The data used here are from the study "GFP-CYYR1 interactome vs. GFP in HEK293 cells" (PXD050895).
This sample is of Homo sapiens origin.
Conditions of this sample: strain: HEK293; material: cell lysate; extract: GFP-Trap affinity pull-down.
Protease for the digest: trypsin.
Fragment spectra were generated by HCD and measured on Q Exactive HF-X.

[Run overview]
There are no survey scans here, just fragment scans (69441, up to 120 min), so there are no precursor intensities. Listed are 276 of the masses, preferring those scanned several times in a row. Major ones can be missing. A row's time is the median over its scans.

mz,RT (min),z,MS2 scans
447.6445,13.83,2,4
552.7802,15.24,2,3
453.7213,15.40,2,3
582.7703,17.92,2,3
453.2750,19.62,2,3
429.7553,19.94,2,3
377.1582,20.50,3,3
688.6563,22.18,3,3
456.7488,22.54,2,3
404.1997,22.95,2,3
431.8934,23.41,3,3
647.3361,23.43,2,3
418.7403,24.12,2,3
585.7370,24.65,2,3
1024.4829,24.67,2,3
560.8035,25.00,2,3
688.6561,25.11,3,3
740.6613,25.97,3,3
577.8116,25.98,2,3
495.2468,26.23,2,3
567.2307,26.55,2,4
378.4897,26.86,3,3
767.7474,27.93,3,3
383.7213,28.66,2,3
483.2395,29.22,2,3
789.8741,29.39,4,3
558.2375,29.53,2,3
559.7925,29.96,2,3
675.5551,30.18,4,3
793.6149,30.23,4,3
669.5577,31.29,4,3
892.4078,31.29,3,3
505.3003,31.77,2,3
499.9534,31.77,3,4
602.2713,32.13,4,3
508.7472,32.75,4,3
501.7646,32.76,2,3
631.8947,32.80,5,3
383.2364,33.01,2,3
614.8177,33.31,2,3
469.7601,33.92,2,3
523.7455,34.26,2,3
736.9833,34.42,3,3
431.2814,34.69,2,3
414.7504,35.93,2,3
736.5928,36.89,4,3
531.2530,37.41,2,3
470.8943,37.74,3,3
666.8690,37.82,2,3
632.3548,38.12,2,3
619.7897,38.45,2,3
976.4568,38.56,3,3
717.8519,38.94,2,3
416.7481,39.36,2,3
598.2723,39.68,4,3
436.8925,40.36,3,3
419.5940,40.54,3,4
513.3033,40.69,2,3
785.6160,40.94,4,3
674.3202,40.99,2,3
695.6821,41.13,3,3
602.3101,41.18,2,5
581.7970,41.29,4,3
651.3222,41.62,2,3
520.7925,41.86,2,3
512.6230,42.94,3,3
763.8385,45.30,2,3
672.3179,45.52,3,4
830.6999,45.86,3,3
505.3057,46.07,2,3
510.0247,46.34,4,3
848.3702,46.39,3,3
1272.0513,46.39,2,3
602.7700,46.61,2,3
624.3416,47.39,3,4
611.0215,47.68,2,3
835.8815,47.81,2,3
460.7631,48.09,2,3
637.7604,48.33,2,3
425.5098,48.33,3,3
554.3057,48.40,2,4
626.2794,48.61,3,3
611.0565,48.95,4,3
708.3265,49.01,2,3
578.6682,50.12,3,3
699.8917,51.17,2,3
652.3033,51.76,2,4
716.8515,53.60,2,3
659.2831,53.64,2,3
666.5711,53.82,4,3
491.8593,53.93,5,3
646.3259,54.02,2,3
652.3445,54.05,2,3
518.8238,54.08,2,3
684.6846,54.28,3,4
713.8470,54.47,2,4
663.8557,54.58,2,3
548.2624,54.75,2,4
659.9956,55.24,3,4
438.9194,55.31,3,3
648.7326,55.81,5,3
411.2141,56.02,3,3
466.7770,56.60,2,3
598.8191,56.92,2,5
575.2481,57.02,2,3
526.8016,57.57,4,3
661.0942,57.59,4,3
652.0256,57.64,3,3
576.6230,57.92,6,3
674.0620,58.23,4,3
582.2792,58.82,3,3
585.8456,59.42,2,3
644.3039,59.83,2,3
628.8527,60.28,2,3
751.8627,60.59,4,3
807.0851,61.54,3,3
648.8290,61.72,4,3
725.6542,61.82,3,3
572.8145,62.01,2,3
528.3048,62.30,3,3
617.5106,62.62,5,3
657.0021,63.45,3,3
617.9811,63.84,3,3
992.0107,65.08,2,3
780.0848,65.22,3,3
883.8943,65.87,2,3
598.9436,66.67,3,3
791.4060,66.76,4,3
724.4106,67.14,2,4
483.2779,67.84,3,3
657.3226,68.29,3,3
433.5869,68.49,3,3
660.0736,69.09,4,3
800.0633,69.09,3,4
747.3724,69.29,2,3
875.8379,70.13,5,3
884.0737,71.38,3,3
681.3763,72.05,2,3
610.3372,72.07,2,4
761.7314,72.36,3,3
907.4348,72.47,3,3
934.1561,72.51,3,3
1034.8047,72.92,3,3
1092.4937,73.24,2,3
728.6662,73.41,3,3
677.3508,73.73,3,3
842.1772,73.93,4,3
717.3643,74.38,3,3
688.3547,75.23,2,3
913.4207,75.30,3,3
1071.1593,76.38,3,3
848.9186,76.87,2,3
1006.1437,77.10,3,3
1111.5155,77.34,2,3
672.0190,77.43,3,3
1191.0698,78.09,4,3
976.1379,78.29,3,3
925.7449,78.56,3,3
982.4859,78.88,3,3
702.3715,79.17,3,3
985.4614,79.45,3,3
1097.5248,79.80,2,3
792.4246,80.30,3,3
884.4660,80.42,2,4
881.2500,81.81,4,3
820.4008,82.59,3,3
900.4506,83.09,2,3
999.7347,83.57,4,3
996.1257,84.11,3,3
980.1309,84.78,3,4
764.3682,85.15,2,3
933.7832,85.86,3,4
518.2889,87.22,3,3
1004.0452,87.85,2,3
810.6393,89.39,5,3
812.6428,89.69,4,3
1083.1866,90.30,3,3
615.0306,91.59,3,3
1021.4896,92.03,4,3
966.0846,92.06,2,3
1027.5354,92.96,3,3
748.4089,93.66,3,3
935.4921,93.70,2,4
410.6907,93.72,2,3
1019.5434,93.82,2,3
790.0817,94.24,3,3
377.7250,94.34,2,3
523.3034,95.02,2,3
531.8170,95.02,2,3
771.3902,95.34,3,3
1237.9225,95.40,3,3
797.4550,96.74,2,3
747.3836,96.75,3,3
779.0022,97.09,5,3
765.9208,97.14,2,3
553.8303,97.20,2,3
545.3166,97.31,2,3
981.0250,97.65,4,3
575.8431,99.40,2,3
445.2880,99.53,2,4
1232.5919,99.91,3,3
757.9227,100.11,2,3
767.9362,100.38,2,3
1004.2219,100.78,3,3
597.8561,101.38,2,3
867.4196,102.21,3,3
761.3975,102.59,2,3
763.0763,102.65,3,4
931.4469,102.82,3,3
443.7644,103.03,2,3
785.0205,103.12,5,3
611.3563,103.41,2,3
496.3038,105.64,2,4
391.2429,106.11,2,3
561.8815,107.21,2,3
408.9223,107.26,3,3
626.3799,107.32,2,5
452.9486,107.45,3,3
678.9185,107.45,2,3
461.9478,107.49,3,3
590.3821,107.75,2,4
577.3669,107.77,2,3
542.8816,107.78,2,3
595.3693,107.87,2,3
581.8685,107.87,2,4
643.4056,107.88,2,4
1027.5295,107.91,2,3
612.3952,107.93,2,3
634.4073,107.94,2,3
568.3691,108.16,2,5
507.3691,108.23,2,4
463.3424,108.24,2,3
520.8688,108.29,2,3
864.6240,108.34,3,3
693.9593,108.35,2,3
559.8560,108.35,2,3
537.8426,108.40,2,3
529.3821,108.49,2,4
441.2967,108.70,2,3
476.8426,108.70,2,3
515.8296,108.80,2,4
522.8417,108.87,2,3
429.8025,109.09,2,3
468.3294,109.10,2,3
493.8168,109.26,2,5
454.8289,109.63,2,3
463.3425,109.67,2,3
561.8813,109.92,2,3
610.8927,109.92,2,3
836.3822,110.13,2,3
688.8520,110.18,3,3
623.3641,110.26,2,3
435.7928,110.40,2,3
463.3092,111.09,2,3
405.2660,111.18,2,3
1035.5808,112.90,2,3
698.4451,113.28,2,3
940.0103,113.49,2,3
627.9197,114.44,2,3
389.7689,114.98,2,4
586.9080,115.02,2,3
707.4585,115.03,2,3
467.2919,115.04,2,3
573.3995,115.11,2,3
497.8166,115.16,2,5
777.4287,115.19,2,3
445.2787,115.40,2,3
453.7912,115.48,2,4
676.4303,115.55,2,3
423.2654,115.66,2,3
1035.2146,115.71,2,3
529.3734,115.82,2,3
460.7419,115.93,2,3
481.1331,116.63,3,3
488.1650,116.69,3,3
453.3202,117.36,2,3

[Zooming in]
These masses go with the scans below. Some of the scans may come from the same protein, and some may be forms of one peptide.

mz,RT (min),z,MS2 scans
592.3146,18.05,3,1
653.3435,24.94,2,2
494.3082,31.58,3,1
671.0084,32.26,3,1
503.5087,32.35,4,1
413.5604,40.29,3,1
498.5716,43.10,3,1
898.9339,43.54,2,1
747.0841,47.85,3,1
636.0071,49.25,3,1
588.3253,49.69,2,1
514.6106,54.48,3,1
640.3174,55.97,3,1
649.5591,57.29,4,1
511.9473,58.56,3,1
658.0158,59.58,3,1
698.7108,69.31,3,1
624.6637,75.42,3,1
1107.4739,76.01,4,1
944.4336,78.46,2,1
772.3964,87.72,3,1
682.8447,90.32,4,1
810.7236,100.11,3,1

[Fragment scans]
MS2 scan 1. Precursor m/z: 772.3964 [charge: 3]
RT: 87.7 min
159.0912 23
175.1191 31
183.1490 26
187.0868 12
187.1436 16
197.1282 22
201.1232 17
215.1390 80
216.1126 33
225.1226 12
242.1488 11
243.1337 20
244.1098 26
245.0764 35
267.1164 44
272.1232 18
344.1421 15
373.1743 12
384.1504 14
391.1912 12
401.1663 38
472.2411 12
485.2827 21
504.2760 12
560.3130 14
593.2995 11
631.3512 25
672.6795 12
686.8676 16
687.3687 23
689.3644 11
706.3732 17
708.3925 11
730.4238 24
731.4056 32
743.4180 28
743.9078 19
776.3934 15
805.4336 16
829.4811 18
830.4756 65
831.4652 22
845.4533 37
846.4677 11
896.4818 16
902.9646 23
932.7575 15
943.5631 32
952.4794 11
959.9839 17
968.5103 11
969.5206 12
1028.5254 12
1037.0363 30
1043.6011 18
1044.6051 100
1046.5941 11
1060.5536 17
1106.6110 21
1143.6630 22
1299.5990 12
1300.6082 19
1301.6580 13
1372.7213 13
Annotated peaks: 215.1390 = a2, 845.4533 = y15^2+, 1037.0363 = y19^2+, 743.4180 = y13^2+, 687.3687 = y12^2+ 13C, 902.9646 = y16^2+, 243.1337 = b2, 829.4811 = y7, 959.9839 = y17^2+, 1060.5536 = y9, 201.1232 = y2-17, 686.8676 = y12^2+, 384.1504 = GPND internal, 1372.7213 = y12, 672.6795 = y18^3+, 225.1226 = b2-18, 1028.5254 = y19-17^2+
Interpretation: EIGPNDGFLAQLCQLNDRLAK
Conf.: 90%
Source protein: Dual specificity protein phosphatase 3 (DUSP3, P51452)

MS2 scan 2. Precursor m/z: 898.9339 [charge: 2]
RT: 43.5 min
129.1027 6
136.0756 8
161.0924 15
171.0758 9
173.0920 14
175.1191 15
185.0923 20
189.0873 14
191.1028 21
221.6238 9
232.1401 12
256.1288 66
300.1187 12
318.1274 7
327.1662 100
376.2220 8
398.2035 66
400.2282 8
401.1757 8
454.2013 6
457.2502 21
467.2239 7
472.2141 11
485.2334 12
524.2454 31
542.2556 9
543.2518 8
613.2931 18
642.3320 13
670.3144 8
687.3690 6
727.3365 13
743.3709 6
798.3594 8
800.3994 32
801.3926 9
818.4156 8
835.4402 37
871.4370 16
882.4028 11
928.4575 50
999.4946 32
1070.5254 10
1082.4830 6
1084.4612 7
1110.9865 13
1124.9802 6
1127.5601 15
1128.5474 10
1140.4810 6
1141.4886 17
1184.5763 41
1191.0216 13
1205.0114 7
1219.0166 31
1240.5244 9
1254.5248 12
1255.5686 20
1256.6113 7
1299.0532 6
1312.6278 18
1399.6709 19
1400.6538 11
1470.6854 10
Annotated peaks: 327.1662 = b4, 256.1288 = b3, 398.2035 = b5, 928.4575 = y12, 1184.5763 = y16, 800.3994 = y10, 999.4946 = y13, 524.2454 = b7-18, 457.2502 = y5, 185.0923 = b2, 1399.6709 = y19, 613.2931 = b8, 1312.6278 = y18, 871.4370 = y11, 175.1191 = y1, 1127.5601 = y15, 642.3320 = y8, 727.3365 = b10, 232.1401 = y2, 485.2334 = b6, 1070.5254 = y14, 1470.6854 = y20, 542.2556 = b7, 400.2282 = y4, 670.3144 = b9, 467.2239 = b6-18, 743.3709 = y9
Interpretation: [Acetyl]-AAAAASGAGGAAGAGTGGAGPAGR
Conf.: 99%
Source protein: Serine/threonine-protein kinase SIK3 (SIK3, Q9Y2K2)

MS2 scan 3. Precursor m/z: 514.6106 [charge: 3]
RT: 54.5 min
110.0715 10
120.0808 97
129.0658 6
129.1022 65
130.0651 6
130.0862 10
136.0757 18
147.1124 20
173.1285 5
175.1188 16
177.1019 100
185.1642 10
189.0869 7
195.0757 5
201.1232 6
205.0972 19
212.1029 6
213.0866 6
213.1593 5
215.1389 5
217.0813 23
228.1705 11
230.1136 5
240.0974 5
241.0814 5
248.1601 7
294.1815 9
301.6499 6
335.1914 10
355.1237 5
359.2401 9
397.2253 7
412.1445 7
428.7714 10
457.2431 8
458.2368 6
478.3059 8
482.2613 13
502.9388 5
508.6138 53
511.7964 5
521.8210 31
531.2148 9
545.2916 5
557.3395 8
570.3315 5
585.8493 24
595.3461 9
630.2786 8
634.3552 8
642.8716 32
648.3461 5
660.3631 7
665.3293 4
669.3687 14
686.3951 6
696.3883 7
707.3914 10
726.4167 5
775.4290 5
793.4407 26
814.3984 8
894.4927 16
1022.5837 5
Annotated peaks: 177.1019 = a2, 120.0808 = imm F, 129.1022 = y1-18, 508.6138 = prec-18^3+, 793.4407 = y7, 217.0813 = SE internal, 147.1124 = y1, 205.0972 = b2, 894.4927 = y8, 669.3687 = y12^2+, 482.2613 = y4, 228.1705 = VK internal, 130.0862 = y1-17, 335.1914 = y3, 595.3461 = y5, 248.1601 = y2, 696.3883 = y6, 660.3631 = y12-18^2+, 397.2253 = y7^2+, 189.0869 = ST internal, 215.1389 = TL internal, 1022.5837 = y9, 511.7964 = y9^2+, 775.4290 = y7-18
Interpretation: GFSEVKTPTLFSTK
Conf.: 99%
Source protein: Threonine--tRNA ligase, mitochondrial (TARS2, Q9BW92)
Another precursor seems to contribute: TYHEVVDEIYFK (3+), giving 294.1815 = y2, 457.2431 = y3, 531.2148 = b4, 570.3315 = y4, 814.3984 = y6

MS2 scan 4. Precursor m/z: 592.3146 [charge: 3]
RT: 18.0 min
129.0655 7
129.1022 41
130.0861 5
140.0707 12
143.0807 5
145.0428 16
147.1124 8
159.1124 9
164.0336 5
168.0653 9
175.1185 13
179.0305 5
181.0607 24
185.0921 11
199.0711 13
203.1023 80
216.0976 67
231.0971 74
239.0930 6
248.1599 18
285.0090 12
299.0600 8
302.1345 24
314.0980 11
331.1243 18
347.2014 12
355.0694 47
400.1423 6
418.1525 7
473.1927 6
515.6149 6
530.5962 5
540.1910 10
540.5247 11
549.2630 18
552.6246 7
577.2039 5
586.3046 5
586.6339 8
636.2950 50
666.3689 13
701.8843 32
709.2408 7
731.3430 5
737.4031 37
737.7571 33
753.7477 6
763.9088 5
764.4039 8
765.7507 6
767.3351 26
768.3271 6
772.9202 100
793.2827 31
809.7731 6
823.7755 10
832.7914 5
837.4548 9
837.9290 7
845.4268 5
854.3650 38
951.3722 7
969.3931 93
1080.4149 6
Annotated peaks: 772.9202 = y15^2+, 203.1023 = a2, 231.0971 = b2, 129.1022 = y1-18, 737.4031 = y14^2+, 701.8843 = y13^2+, 302.1345 = b3, 248.1599 = y2, 666.3689 = y12^2+, 586.6339 = prec-17^3+, 147.1124 = y1, 764.4039 = y15-18^2+ 13C, 515.6149 = y15^3+, 586.3046 = prec-18^3+, 845.4268 = y8, 130.0861 = y1-17, 763.9088 = y15-18^2+
Interpretation: TEAAATTRKPESNAVTK
Conf.: 99%
Source protein: Microtubule-associated protein 4 (MAP4, P27816)
Another precursor seems to contribute: SQDSMSSDTAR (2+), giving 175.1185 = y1, 216.0976 = b2, 331.1243 = b3, 347.2014 = y3, 418.1525 = b4, 549.2630 = y5, 636.2950 = y6, 767.3351 = y7, 854.3650 = y8, 969.3931 = y9

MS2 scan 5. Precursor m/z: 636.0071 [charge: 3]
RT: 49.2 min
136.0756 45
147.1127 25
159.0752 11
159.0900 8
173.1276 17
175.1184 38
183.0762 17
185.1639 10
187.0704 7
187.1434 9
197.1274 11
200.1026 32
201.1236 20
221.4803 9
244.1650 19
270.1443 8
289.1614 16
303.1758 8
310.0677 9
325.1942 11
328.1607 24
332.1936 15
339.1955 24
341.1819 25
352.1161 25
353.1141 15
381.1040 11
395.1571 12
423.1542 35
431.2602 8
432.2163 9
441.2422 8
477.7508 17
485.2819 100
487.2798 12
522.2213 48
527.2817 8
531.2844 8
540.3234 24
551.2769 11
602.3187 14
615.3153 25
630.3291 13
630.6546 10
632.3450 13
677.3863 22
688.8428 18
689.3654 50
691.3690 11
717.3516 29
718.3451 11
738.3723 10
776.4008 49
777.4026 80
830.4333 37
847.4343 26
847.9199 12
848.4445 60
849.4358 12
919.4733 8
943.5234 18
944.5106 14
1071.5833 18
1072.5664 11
Annotated peaks: 136.0756 = imm Y, 147.1127 = y1, 615.3153 = b10^2+, 540.3234 = b5, 339.1955 = b6^2+, 677.3863 = b6, 688.8428 = b11^2+, 477.7508 = b8^2+, 332.1936 = y3, 630.3291 = prec-17^3+, 551.2769 = b9^2+, 738.3723 = b12^2+, 431.2602 = y4
Interpretation: RAQLAHYNFQFVVGQK
Conf.: 99%
Source protein: Threonine--tRNA ligase, mitochondrial (TARS2, Q9BW92)
Another precursor seems to contribute: AQQLLDAVEQR (2+), giving 175.1184 = y1, 200.1026 = b2, 303.1758 = y2, 328.1607 = b3, 432.2163 = y3, 441.2422 = b4, 531.2844 = y4, 717.3516 = y6, 830.4333 = y7, 943.5234 = y8, 1071.5833 = y9

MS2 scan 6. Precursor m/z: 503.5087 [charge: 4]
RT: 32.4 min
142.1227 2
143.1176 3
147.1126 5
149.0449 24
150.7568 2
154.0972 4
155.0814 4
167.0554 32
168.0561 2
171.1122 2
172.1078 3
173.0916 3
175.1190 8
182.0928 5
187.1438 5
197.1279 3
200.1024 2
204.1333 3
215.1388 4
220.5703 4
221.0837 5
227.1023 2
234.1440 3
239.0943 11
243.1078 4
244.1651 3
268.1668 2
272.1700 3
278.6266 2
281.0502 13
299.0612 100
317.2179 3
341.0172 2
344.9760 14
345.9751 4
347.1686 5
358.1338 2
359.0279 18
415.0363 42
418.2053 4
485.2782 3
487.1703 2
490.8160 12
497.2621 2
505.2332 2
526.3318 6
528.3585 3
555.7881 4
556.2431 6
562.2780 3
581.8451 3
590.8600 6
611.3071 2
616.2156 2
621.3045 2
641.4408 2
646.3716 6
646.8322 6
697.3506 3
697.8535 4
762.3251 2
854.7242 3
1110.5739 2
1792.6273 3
Annotated peaks: 490.8160 = y8^2+, 590.8600 = y10^2+, 526.3318 = y9^2+, 646.3716 = y11-17^2+, 147.1126 = y1, 243.1078 = b2, 581.8451 = y10-18^2+, 244.1651 = y2, 528.3585 = y4, 641.4408 = y5, 616.2156 = b5, 487.1703 = b4, 358.1338 = b3
Interpretation: NQDEESQEAPELLKRPK
Conf.: 90%
Source protein: ATP-binding cassette sub-family F member 1 (ABCF1, Q8NE71)

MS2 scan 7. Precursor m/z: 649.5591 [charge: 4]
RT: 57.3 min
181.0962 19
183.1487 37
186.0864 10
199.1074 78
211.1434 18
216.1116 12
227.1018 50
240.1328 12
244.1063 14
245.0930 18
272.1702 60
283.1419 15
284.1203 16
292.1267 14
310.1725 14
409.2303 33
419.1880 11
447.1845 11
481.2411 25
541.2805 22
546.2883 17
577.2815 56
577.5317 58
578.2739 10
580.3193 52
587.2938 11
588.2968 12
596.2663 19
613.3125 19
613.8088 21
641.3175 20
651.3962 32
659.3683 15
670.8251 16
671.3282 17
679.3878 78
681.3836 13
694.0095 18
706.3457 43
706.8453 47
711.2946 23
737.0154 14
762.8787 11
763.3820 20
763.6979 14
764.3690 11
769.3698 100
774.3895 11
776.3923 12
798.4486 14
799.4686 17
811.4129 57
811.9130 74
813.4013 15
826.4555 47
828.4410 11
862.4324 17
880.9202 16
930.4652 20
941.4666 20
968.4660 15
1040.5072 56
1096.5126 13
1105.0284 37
Annotated peaks: 769.3698 = y19^3+, 577.5317 = y19^4+ 13C, 577.2815 = y19^4+, 1040.5072 = y17^2+, 1105.0284 = y18^2+, 481.2411 = y4, 711.2946 = y6, 930.4652 = y15^2+, 596.2663 = y5, 694.0095 = y17^3+, 880.9202 = y14^2+, 737.0154 = y18^3+, 310.1725 = y2, 1096.5126 = y18-17^2+, 447.1845 = PEGY internal
Interpretation: SAMPEGYVQERTIFFKDDGNYK
Conf.: 90%
Source protein: Green fluorescent protein (GFP, P42212, Aequorea victoria)

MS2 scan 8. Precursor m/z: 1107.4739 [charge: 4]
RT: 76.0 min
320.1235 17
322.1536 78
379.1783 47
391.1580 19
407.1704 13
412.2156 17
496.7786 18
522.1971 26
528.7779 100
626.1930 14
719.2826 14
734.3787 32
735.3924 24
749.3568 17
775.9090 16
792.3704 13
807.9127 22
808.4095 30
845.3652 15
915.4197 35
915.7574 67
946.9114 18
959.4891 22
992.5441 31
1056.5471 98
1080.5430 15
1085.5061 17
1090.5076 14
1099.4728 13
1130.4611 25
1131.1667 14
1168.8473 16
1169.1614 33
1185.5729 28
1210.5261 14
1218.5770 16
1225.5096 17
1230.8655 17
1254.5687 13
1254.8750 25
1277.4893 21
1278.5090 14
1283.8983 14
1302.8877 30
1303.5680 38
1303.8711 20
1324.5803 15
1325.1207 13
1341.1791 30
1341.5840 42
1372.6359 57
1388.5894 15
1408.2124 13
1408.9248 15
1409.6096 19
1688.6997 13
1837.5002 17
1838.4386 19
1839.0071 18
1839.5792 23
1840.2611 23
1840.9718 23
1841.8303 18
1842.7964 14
Annotated peaks: 528.7779 = y10^2+, 1056.5471 = y10, 322.1536 = y2, 915.7574 = y24^3+ 13C, 1372.6359 = y24^2+, 379.1783 = a4, 915.4197 = y24^3+, 734.3787 = y14^2+, 992.5441 = y10-64, 808.4095 = y15^2+ 13C, 1185.5729 = y11, 522.1971 = b5, 959.4891 = y9, 807.9127 = y15^2+, 391.1580 = AGFD internal, 496.7786 = y10-64^2+, 320.1235 = GFD internal, 1085.5061 = y19^2+, 749.3568 = y7, 412.2156 = PGKE internal, 1230.8655 = y31^3+, 1168.8473 = y30^3+, 775.9090 = y15-64^2+, 1408.9248 = y37^3+, 719.2826 = b8-18, 407.1704 = b4
Interpretation: MAGFDGSAWDEEEEEPPDHQYYNDFPGKEPPLGGVVDM[Oxidation]R
Conf.: 90%
Source protein: SHC-transforming protein 1 (SHC1, P29353)

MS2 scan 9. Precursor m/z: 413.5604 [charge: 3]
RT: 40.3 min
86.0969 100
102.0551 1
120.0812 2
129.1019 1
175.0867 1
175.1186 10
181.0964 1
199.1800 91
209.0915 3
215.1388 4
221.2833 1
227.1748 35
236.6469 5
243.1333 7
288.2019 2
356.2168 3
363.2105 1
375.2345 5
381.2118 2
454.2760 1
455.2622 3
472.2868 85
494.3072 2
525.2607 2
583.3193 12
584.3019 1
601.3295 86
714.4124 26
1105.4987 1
Annotated peaks: 86.0969 = imm L/I, 199.1800 = LL-28 internal, 601.3295 = b5, 227.1748 = LL internal, 714.4124 = b6, 583.3193 = b5-18, 243.1333 = EL internal, 215.1388 = EL-28 internal, 356.2168 = ELL internal, 120.0812 = imm F, 525.2607 = y5, 381.2118 = y3, 584.3019 = b5-17, 129.1019 = y1-18, 102.0551 = imm E
Interpretation: KETELLGSFSK
Conf.: 80%
Source protein: Protein diaphanous homolog 3 (DIAPH3, Q9NSV4), if the peptide is right

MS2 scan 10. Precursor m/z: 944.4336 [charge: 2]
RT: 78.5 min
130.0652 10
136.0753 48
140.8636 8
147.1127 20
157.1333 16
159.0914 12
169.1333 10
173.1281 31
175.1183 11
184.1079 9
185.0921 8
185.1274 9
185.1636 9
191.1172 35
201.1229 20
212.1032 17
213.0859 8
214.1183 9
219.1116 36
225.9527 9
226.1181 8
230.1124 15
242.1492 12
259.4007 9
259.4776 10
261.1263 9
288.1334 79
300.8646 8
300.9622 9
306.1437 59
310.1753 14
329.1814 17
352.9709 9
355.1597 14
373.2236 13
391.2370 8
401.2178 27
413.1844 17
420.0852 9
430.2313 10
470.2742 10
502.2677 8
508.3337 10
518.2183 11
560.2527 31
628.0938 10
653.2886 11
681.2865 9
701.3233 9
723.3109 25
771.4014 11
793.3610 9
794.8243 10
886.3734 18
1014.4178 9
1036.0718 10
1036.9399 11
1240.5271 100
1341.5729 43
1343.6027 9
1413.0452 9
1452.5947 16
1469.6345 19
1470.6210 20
Annotated peaks: 1240.5271 = y9, 288.1334 = b3-18, 306.1437 = b3, 136.0753 = imm Y, 1341.5729 = y10, 219.1116 = b2, 191.1172 = a2, 173.1281 = SI-28 internal, 560.2527 = y4, 401.2178 = b4-18, 723.3109 = y5, 147.1127 = y1, 201.1229 = SI internal, 1469.6345 = y11, 886.3734 = y6, 413.1844 = y3, 212.1032 = QT-18 internal, 329.1814 = SIQ internal, 1452.5947 = y11-17, 230.1124 = QT internal, 355.1597 = PEQ internal, 310.1753 = y2, 242.1492 = IQ internal, 430.2313 = SIQT internal, 681.2865 = PEQYY internal
Interpretation: AFSIQTPEQYYFCYK
Conf.: 99%
Source protein: Tyrosine-protein phosphatase non-receptor type 9 (PTPN9, P43378)

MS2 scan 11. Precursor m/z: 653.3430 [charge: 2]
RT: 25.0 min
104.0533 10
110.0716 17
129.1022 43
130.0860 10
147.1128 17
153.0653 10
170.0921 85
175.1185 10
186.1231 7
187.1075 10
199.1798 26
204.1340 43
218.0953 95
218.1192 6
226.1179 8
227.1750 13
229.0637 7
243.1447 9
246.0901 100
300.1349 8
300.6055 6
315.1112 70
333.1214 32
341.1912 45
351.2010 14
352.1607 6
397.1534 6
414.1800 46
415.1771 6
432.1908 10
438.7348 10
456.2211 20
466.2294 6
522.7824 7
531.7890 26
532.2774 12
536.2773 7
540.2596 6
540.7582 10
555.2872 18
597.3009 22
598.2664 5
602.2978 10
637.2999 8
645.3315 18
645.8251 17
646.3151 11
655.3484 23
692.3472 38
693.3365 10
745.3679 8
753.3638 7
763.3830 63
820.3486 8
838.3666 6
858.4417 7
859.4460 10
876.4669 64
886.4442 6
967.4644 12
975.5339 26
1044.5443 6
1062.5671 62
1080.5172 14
Annotated peaks: 876.4669 = y8, 763.3830 = y7, 341.1912 = y3, 204.1340 = y2, 129.1022 = y1-18, 692.3472 = y6, 975.5339 = y9, 597.3009 = b6-17, 456.2211 = y4, 555.2872 = y5, 147.1128 = y1, 110.0716 = imm H, 187.1075 = y2-17, 438.7348 = y8^2+, 859.4460 = y8-17, 130.0860 = y1-17, 745.3679 = y7-18, 186.1231 = y2-18, 352.1607 = HVD internal
Interpretation: NICVLAHVDHGK
Conf.: 99%
Source protein: Elongation factor-like GTPase 1 (EFL1, Q7Z2Z2)

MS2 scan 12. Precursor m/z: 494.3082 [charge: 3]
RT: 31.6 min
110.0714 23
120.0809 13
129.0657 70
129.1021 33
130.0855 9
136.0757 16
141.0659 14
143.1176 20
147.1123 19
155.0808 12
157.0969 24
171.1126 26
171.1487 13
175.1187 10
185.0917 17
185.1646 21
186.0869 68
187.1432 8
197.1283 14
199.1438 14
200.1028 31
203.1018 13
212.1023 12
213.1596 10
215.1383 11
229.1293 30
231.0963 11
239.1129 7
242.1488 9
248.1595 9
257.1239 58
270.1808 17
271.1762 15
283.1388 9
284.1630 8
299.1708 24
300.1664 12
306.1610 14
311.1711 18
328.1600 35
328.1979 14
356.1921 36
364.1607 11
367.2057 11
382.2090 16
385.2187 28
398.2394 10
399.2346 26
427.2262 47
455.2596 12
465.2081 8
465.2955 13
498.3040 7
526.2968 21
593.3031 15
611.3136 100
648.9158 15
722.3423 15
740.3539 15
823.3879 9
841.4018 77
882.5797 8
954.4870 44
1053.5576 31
Annotated peaks: 129.1021 = y1-18, 157.0969 = a2, 147.1123 = y1, 185.0917 = b2, 648.9158 = y12^2+, 465.2955 = y13^3+, 130.0855 = y1-17, 882.5797 = y8
Interpretation: SPSTLLPKKPTAIK
Conf.: 60%
Source protein: Microtubule-associated protein 4 (MAP4, P27816), if the peptide is right

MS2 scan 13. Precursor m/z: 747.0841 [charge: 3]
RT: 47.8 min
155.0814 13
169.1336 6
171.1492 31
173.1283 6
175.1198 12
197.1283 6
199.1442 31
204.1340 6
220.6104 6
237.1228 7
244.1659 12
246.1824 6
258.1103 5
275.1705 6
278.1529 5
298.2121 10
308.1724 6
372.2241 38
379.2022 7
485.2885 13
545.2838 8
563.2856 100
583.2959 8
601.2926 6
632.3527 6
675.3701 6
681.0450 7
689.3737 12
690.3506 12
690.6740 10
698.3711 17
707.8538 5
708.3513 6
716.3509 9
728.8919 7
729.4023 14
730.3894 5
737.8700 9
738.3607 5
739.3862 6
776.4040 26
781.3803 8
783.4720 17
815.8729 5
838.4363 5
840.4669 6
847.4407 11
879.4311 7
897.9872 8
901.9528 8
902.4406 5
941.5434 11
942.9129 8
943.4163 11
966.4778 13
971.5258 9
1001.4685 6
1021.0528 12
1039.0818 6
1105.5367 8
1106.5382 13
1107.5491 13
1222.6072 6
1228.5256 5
Annotated peaks: 199.1442 = b2, 171.1492 = a2, 783.4720 = y7, 1021.0528 = y19^2+, 941.5434 = y9, 298.2121 = b3, 971.5258 = y18^2+, 897.9872 = y17^2+, 681.0450 = y19^3+, 728.8919 = b14^2+, 840.4669 = y16^2+, 246.1824 = y2
Interpretation: VVVFDKTGTITHGTPVVNQVK
Conf.: 90%
Source protein: Copper-transporting ATPase 1 (ATP7A, Q04656)

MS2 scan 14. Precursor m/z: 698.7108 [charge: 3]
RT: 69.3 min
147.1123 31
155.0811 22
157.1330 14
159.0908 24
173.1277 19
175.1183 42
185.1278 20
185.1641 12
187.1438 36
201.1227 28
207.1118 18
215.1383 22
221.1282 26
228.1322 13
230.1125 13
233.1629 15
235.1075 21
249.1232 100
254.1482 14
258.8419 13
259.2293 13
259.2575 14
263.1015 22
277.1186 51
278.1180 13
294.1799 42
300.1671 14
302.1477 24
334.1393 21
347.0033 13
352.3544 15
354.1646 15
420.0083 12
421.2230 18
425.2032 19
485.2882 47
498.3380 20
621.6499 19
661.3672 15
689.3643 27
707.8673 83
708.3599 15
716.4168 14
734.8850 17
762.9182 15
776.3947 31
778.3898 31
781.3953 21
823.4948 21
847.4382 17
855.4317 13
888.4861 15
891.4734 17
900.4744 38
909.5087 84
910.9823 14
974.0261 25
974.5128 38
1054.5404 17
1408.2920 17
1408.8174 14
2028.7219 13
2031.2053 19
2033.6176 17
Annotated peaks: 249.1232 = a2, 909.5087 = y16^2+, 277.1186 = b2, 294.1799 = y2, 974.5128 = b17^2+, 147.1123 = y1, 974.0261 = y17^2+, 334.1393 = b3, 823.4948 = y14^2+, 716.4168 = y12^2+
Interpretation: FEGDTLVNRIELKGIDFK
Conf.: 90%
Source protein: Green fluorescent protein (GFP, P42212, Aequorea victoria)

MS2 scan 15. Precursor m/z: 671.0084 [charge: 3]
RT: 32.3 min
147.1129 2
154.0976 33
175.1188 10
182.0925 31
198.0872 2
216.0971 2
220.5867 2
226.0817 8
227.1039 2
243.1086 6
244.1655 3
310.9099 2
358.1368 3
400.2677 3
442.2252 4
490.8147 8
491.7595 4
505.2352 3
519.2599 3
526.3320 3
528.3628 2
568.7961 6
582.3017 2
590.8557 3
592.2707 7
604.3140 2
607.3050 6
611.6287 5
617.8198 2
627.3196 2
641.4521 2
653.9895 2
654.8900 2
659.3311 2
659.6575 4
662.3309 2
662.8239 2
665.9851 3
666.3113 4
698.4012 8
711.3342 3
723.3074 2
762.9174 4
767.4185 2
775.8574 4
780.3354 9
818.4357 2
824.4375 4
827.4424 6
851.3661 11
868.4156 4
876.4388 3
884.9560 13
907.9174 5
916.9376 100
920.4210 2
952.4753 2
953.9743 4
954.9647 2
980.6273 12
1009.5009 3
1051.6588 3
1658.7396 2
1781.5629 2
The same neutral mass as scan 6, at another charge and at about the same time. Recurring here: scan 6's b3, y1, y2, y4, y5, y8^2+, y9^2+ and y10^2+.
Annotated peaks: 884.9560 = y15^2+, 980.6273 = y8, 698.4012 = y12^2+, 490.8147 = y8^2+, 226.0817 = b2-17, 243.1086 = b2, 827.4424 = y14^2+, 762.9174 = y13^2+, 244.1655 = y2, 526.3320 = y9^2+, 590.8557 = y10^2+, 400.2677 = y3, 876.4388 = y15-17^2+, 1051.6588 = y9, 358.1368 = b3, 818.4357 = y14-18^2+, 147.1129 = y1, 654.8900 = y11^2+, 641.4521 = y5, 528.3628 = y4
Interpretation: NQDEESQEAPELLKRPK
Conf.: 99%
Source protein: ATP-binding cassette sub-family F member 1 (ABCF1, Q8NE71)

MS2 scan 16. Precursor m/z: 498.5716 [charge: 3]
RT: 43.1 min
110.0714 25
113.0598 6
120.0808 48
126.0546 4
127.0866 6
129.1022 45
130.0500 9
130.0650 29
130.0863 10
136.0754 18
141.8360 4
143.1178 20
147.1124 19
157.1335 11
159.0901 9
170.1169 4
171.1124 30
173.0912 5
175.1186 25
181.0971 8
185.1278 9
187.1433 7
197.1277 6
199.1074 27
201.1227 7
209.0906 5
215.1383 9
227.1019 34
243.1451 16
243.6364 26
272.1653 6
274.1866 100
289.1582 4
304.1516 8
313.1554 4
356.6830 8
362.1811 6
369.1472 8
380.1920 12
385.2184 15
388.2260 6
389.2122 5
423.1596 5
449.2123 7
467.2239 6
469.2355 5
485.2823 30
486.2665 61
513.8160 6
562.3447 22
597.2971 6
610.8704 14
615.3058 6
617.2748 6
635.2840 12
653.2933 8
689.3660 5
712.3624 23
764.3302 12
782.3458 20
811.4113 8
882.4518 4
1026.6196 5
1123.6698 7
Annotated peaks: 274.1866 = y2, 486.2665 = y4, 227.1019 = EP internal, 199.1074 = EP-28 internal, 243.6364 = y4^2+, 175.1186 = y1, 110.0714 = imm H, 712.3624 = y6, 782.3458 = b6, 764.3302 = b6-18, 380.1920 = b3, 159.0901 = imm W, 215.1383 = a2, 356.6830 = y6^2+, 449.2123 = b4-18, 615.3058 = y5, 362.1811 = b3-18, 467.2239 = b4, 597.2971 = y5-18, 389.2122 = y3, 209.0906 = EP-18 internal, 469.2355 = y4-17
Interpretation: ELHSWEPEPDVR
Conf.: 99%
Source protein: Protein HGH1 homolog (HGH1, Q9BTY7)

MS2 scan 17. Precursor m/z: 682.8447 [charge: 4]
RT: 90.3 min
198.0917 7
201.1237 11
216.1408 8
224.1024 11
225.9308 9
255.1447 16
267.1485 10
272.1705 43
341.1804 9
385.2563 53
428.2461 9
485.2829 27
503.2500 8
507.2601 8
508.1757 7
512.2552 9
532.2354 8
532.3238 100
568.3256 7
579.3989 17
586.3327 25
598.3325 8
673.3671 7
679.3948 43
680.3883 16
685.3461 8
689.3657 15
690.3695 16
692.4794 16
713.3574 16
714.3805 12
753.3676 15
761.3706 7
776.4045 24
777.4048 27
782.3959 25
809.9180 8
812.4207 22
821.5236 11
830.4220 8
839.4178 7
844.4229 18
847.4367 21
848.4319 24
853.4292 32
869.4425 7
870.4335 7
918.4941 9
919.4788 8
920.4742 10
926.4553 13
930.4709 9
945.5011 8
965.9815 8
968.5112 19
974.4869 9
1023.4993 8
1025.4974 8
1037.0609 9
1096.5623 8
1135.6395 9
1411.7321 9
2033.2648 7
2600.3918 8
Annotated peaks: 532.3238 = y4, 385.2563 = y3, 272.1705 = y2, 679.3948 = y5, 853.4292 = b14^2+, 782.3959 = y6, 844.4229 = b14-18^2+, 255.1447 = y2-17, 753.3676 = b12^2+, 926.4553 = y8, 201.1237 = LS internal, 512.2552 = y9^2+, 930.4709 = b16^2+, 428.2461 = b4, 685.3461 = b6, 503.2500 = y9-18^2+, 1025.4974 = b18^2+, 945.5011 = b8, 809.9180 = b13^2+, 1023.4993 = y9, 965.9815 = y16^2+, 869.4425 = y7
Interpretation: IGKEQELFFFHELSPGSCFFLPR
Conf.: 99%
Source protein: Threonine--tRNA ligase, mitochondrial (TARS2, Q9BW92)

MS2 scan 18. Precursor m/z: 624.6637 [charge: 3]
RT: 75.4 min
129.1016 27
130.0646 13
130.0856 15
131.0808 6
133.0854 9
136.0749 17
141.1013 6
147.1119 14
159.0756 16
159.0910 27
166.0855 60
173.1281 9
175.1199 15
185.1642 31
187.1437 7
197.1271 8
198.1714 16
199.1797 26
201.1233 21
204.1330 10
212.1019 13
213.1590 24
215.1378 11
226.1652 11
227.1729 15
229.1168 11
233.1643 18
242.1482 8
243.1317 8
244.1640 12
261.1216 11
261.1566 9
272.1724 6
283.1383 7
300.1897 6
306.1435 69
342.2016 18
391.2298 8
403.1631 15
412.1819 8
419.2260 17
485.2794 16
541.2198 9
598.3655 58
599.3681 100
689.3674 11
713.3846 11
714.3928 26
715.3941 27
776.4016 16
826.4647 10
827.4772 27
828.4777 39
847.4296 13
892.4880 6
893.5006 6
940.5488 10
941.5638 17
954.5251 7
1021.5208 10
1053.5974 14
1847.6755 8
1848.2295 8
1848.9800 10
Annotated peaks: 166.0855 = y1, 185.1642 = a2, 213.1590 = b2, 342.2016 = b3, 1053.5974 = b9, 261.1566 = y2-18, 954.5251 = b8
Interpretation: LVELQNTRVPNAEEIF
Conf.: 90%
Source protein: Threonine--tRNA ligase, mitochondrial (TARS2, Q9BW92)

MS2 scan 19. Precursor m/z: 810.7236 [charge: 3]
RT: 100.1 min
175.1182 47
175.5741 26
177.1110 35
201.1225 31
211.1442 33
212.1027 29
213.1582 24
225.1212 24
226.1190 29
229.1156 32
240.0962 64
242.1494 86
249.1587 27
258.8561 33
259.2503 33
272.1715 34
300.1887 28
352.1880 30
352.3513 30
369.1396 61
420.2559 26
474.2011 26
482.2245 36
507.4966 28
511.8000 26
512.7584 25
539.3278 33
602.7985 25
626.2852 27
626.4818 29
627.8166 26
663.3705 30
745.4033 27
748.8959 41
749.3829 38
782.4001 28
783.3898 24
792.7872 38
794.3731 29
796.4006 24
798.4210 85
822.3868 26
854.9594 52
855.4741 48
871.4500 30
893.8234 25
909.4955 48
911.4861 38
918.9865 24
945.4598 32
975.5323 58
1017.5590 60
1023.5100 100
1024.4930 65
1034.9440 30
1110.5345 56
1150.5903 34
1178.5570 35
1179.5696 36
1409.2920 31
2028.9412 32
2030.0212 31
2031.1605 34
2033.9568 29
Against scan 17, the neutral mass is about 298.20 Da lighter. Shared peaks include that scan's y2, y6 and y9.
Annotated peaks: 1023.5100 = y9, 240.0962 = b2-18, 369.1396 = b3-18, 1110.5345 = y10, 175.1182 = y1, 482.2245 = b4-18, 272.1715 = y2, 794.3731 = b6, 782.4001 = y6
Interpretation: EQELFFFHELSPGSCFFLPR
Conf.: 90%
Source protein: Threonine--tRNA ligase, mitochondrial (TARS2, Q9BW92)

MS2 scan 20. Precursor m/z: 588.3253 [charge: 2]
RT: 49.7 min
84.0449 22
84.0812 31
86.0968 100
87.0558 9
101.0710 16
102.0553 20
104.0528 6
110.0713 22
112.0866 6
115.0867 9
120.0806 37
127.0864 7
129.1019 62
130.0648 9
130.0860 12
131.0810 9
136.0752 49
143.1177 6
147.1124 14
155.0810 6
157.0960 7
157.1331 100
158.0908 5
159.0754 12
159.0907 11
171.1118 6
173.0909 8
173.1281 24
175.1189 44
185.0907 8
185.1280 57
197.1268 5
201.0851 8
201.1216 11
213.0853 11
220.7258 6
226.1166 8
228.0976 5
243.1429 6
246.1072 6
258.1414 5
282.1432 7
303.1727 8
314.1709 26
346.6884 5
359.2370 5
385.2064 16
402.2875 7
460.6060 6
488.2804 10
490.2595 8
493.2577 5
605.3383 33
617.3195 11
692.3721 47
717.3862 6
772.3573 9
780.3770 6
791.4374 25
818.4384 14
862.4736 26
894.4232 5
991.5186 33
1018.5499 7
Annotated peaks: 86.0968 = imm L/I, 157.1331 = a2, 185.1280 = b2, 136.0752 = imm Y, 692.3721 = y6, 175.1189 = y1, 605.3383 = y5, 991.5186 = y9, 314.1709 = b3, 862.4736 = y8, 791.4374 = y7, 84.0449 = imm E-18, 102.0553 = imm E, 385.2064 = b4, 201.0851 = EA internal, 173.0909 = EA-28 internal, 303.1727 = y5^2+, 185.0907 = SP internal, 157.0960 = SP-28 internal, 127.0864 = PG-28 internal, 171.1118 = AV internal, 143.1177 = AV-28 internal, 112.0866 = imm R-17, 155.0810 = PG internal, 158.0908 = y1-17, 258.1414 = AVS internal, 346.6884 = y6^2+
Interpretation: AIEAVSPGLYR
Conf.: 99%
Source protein: Copper-transporting ATPase 1 (ATP7A, Q04656)
Another precursor seems to contribute: KMNVSPDVNYEELAR (3+), giving 359.2370 = y3, 488.2804 = y4, 617.3195 = y5, 772.3573 = b7, 894.4232 = y7

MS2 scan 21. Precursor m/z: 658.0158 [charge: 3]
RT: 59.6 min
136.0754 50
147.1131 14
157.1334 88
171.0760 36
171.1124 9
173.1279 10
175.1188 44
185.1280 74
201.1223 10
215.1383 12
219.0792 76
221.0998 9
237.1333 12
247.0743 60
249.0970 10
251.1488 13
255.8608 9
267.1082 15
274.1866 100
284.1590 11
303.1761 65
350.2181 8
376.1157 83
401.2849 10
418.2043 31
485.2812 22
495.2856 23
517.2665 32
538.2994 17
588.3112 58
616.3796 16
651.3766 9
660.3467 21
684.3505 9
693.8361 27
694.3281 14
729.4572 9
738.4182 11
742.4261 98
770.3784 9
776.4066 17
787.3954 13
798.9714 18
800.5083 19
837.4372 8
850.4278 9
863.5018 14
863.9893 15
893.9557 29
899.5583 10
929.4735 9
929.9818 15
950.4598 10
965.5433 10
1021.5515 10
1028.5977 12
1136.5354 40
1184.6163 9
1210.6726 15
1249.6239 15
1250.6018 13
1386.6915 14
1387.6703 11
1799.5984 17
Annotated peaks: 274.1866 = y2, 742.4261 = y13^2+, 376.1157 = b3, 219.0792 = a2, 247.0743 = b2, 175.1188 = y1, 800.5083 = y7, 798.9714 = y14^2+, 616.3796 = y5, 863.5018 = y15^2+, 1028.5977 = y9, 899.5583 = y8, 729.4572 = y6, 684.3505 = PTEKEV internal
Interpretation: DMELPTEKEVALVKDVR
Conf.: 99%
Source protein: Microtubule-associated protein 4 (MAP4, P27816)
Another precursor seems to contribute: LASTLVHLGEYQAAVDGAR (3+), giving 185.1280 = b2, 303.1761 = y3, 418.2043 = y4, 588.3112 = y6, 1136.5354 = y11

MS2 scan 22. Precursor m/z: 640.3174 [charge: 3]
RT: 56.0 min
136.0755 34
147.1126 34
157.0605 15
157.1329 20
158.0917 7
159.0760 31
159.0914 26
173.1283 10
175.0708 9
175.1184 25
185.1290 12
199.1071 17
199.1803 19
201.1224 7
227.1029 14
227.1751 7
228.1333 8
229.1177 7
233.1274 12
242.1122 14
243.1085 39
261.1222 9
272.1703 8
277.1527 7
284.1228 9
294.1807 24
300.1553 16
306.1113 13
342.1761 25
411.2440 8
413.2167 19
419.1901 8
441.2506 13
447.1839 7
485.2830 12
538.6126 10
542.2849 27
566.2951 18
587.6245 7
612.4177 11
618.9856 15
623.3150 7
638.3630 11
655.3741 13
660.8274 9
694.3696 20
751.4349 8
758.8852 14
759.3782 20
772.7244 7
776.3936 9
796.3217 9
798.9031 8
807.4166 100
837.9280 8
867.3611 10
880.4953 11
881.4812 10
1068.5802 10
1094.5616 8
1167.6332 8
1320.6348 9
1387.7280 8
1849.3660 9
Annotated peaks: 807.4166 = y13^2+, 147.1126 = y1, 136.0755 = imm Y, 159.0760 = b2, 294.1807 = y2, 694.3696 = y11^2+, 618.9856 = prec-64^3+, 242.1122 = b3-64, 758.8852 = y12^2+, 306.1113 = b3, 655.3741 = y5, 441.2506 = y3, 1068.5802 = y8, 538.6126 = y13^3+, 284.1228 = PEG internal, 1387.7280 = y11, 1167.6332 = y9, 798.9031 = y13-17^2+, 587.6245 = y14^3+, 447.1839 = PEGY internal, 277.1527 = y2-17
Interpretation: SAM[Oxidation]PEGYVQERTIFFK
Conf.: 99%
Source protein: Green fluorescent protein (GFP, P42212, Aequorea victoria)

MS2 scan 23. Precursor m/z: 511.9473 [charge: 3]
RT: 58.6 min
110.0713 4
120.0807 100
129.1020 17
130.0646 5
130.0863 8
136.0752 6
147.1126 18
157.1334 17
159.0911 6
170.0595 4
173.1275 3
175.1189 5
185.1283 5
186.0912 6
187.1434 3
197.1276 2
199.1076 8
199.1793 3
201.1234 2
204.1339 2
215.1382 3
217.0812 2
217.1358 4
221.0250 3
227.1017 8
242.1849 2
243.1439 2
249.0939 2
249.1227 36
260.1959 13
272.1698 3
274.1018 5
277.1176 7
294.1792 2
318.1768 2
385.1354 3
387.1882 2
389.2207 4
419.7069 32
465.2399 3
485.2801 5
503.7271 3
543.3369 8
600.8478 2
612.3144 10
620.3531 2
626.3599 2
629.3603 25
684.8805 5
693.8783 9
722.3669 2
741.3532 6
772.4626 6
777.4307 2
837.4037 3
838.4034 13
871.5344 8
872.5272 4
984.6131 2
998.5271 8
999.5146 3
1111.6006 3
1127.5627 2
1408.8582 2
Relative to scan 14, this peptide measures about 560.29 Da lighter. Shared peaks include that scan's b2 and y1. Moved by the same mass, divided by the ion's charge: scan 14's y14^2+ to 543.3369 (y9^2+ here), y16^2+ to 629.3603 (y11^2+ here), y17^2+ to 693.8783 (y12^2+ here).
Annotated peaks: 120.0807 = imm F, 249.1227 = a2, 629.3603 = y11^2+, 147.1126 = y1, 129.1020 = y1-18, 260.1959 = y2, 693.8783 = y12^2+, 130.0863 = y1-17, 543.3369 = y9^2+, 871.5344 = y7, 277.1176 = b2, 772.4626 = y6, 684.8805 = y12-18^2+, 274.1018 = GDT internal, 215.1382 = TL internal, 187.1434 = TL-28 internal, 217.0812 = DT internal, 984.6131 = y8, 197.1276 = TL-18 internal, 387.1882 = GDTL internal, 242.1849 = y2-18, 600.8478 = y10^2+, 620.3531 = y11-18^2+
Interpretation: FEGDTLVNRIELK
Conf.: 99%
Source protein: Green fluorescent protein (GFP, P42212, Aequorea victoria)
Another precursor seems to contribute: ALPEFFNGK (2+), giving 185.1283 = b2, 204.1339 = y2, 318.1768 = y3, 612.3144 = y5, 741.3532 = y6, 838.4034 = y7

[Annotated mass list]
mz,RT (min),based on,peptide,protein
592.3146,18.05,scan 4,TEAAATTRKPESNAVTK,MAP4
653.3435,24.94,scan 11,NICVLAHVDHGK,EFL1
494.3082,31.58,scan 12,SPSTLLPKKPTAIK (uncertain),"MAP4, if the peptide is right"
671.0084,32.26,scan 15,NQDEESQEAPELLKRPK,ABCF1
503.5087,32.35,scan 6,NQDEESQEAPELLKRPK,ABCF1
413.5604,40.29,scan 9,KETELLGSFSK (uncertain),"DIAPH3, if the peptide is right"
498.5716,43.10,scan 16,ELHSWEPEPDVR,HGH1
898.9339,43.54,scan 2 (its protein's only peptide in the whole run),[Acetyl]-AAAAASGAGGAAGAGTGGAGPAGR,SIK3 (rests on one peptide)
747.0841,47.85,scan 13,VVVFDKTGTITHGTPVVNQVK,ATP7A
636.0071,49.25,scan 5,RAQLAHYNFQFVVGQK,TARS2
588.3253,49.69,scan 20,AIEAVSPGLYR,ATP7A
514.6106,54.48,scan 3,GFSEVKTPTLFSTK,TARS2
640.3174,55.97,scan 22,SAM[Oxidation]PEGYVQERTIFFK,GFP
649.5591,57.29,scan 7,SAMPEGYVQERTIFFKDDGNYK,GFP
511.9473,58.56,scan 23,FEGDTLVNRIELK,GFP
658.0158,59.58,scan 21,DMELPTEKEVALVKDVR,MAP4
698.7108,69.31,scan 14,FEGDTLVNRIELKGIDFK,GFP
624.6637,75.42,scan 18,LVELQNTRVPNAEEIF,TARS2
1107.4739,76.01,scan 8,MAGFDGSAWDEEEEEPPDHQYYNDFPGKEPPLGGVVDM[Oxidation]R,SHC1
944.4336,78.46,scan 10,AFSIQTPEQYYFCYK,PTPN9
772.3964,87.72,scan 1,EIGPNDGFLAQLCQLNDRLAK,DUSP3
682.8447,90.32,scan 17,IGKEQELFFFHELSPGSCFFLPR,TARS2
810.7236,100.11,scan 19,EQELFFFHELSPGSCFFLPR,TARS2

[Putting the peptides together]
- Scans 3, 5, 17, 18 and 19: 5 peptides of Threonine--tRNA ligase, mitochondrial (TARS2, Q9BW92). These scans cover residues 305-327, 347-360, 659-674 and 703-718 of its 718 residues.
- Scans 4 and 21: 2 peptides of Microtubule-associated protein 4 (MAP4, P27816). These scans cover residues 305-321 and 960-976 of its 1152 residues. Scan 12 may belong here too.
- Scans 7, 14, 22 and 23: 4 peptides of Green fluorescent protein (GFP, P42212, Aequorea victoria). These scans cover residues 86-107 and 114-131 of its 238 residues.
- Scans 13 and 20: 2 peptides of Copper-transporting ATPase 1 (ATP7A, Q04656). These scans cover residues 334-344 and 1040-1060 of its 1500 residues.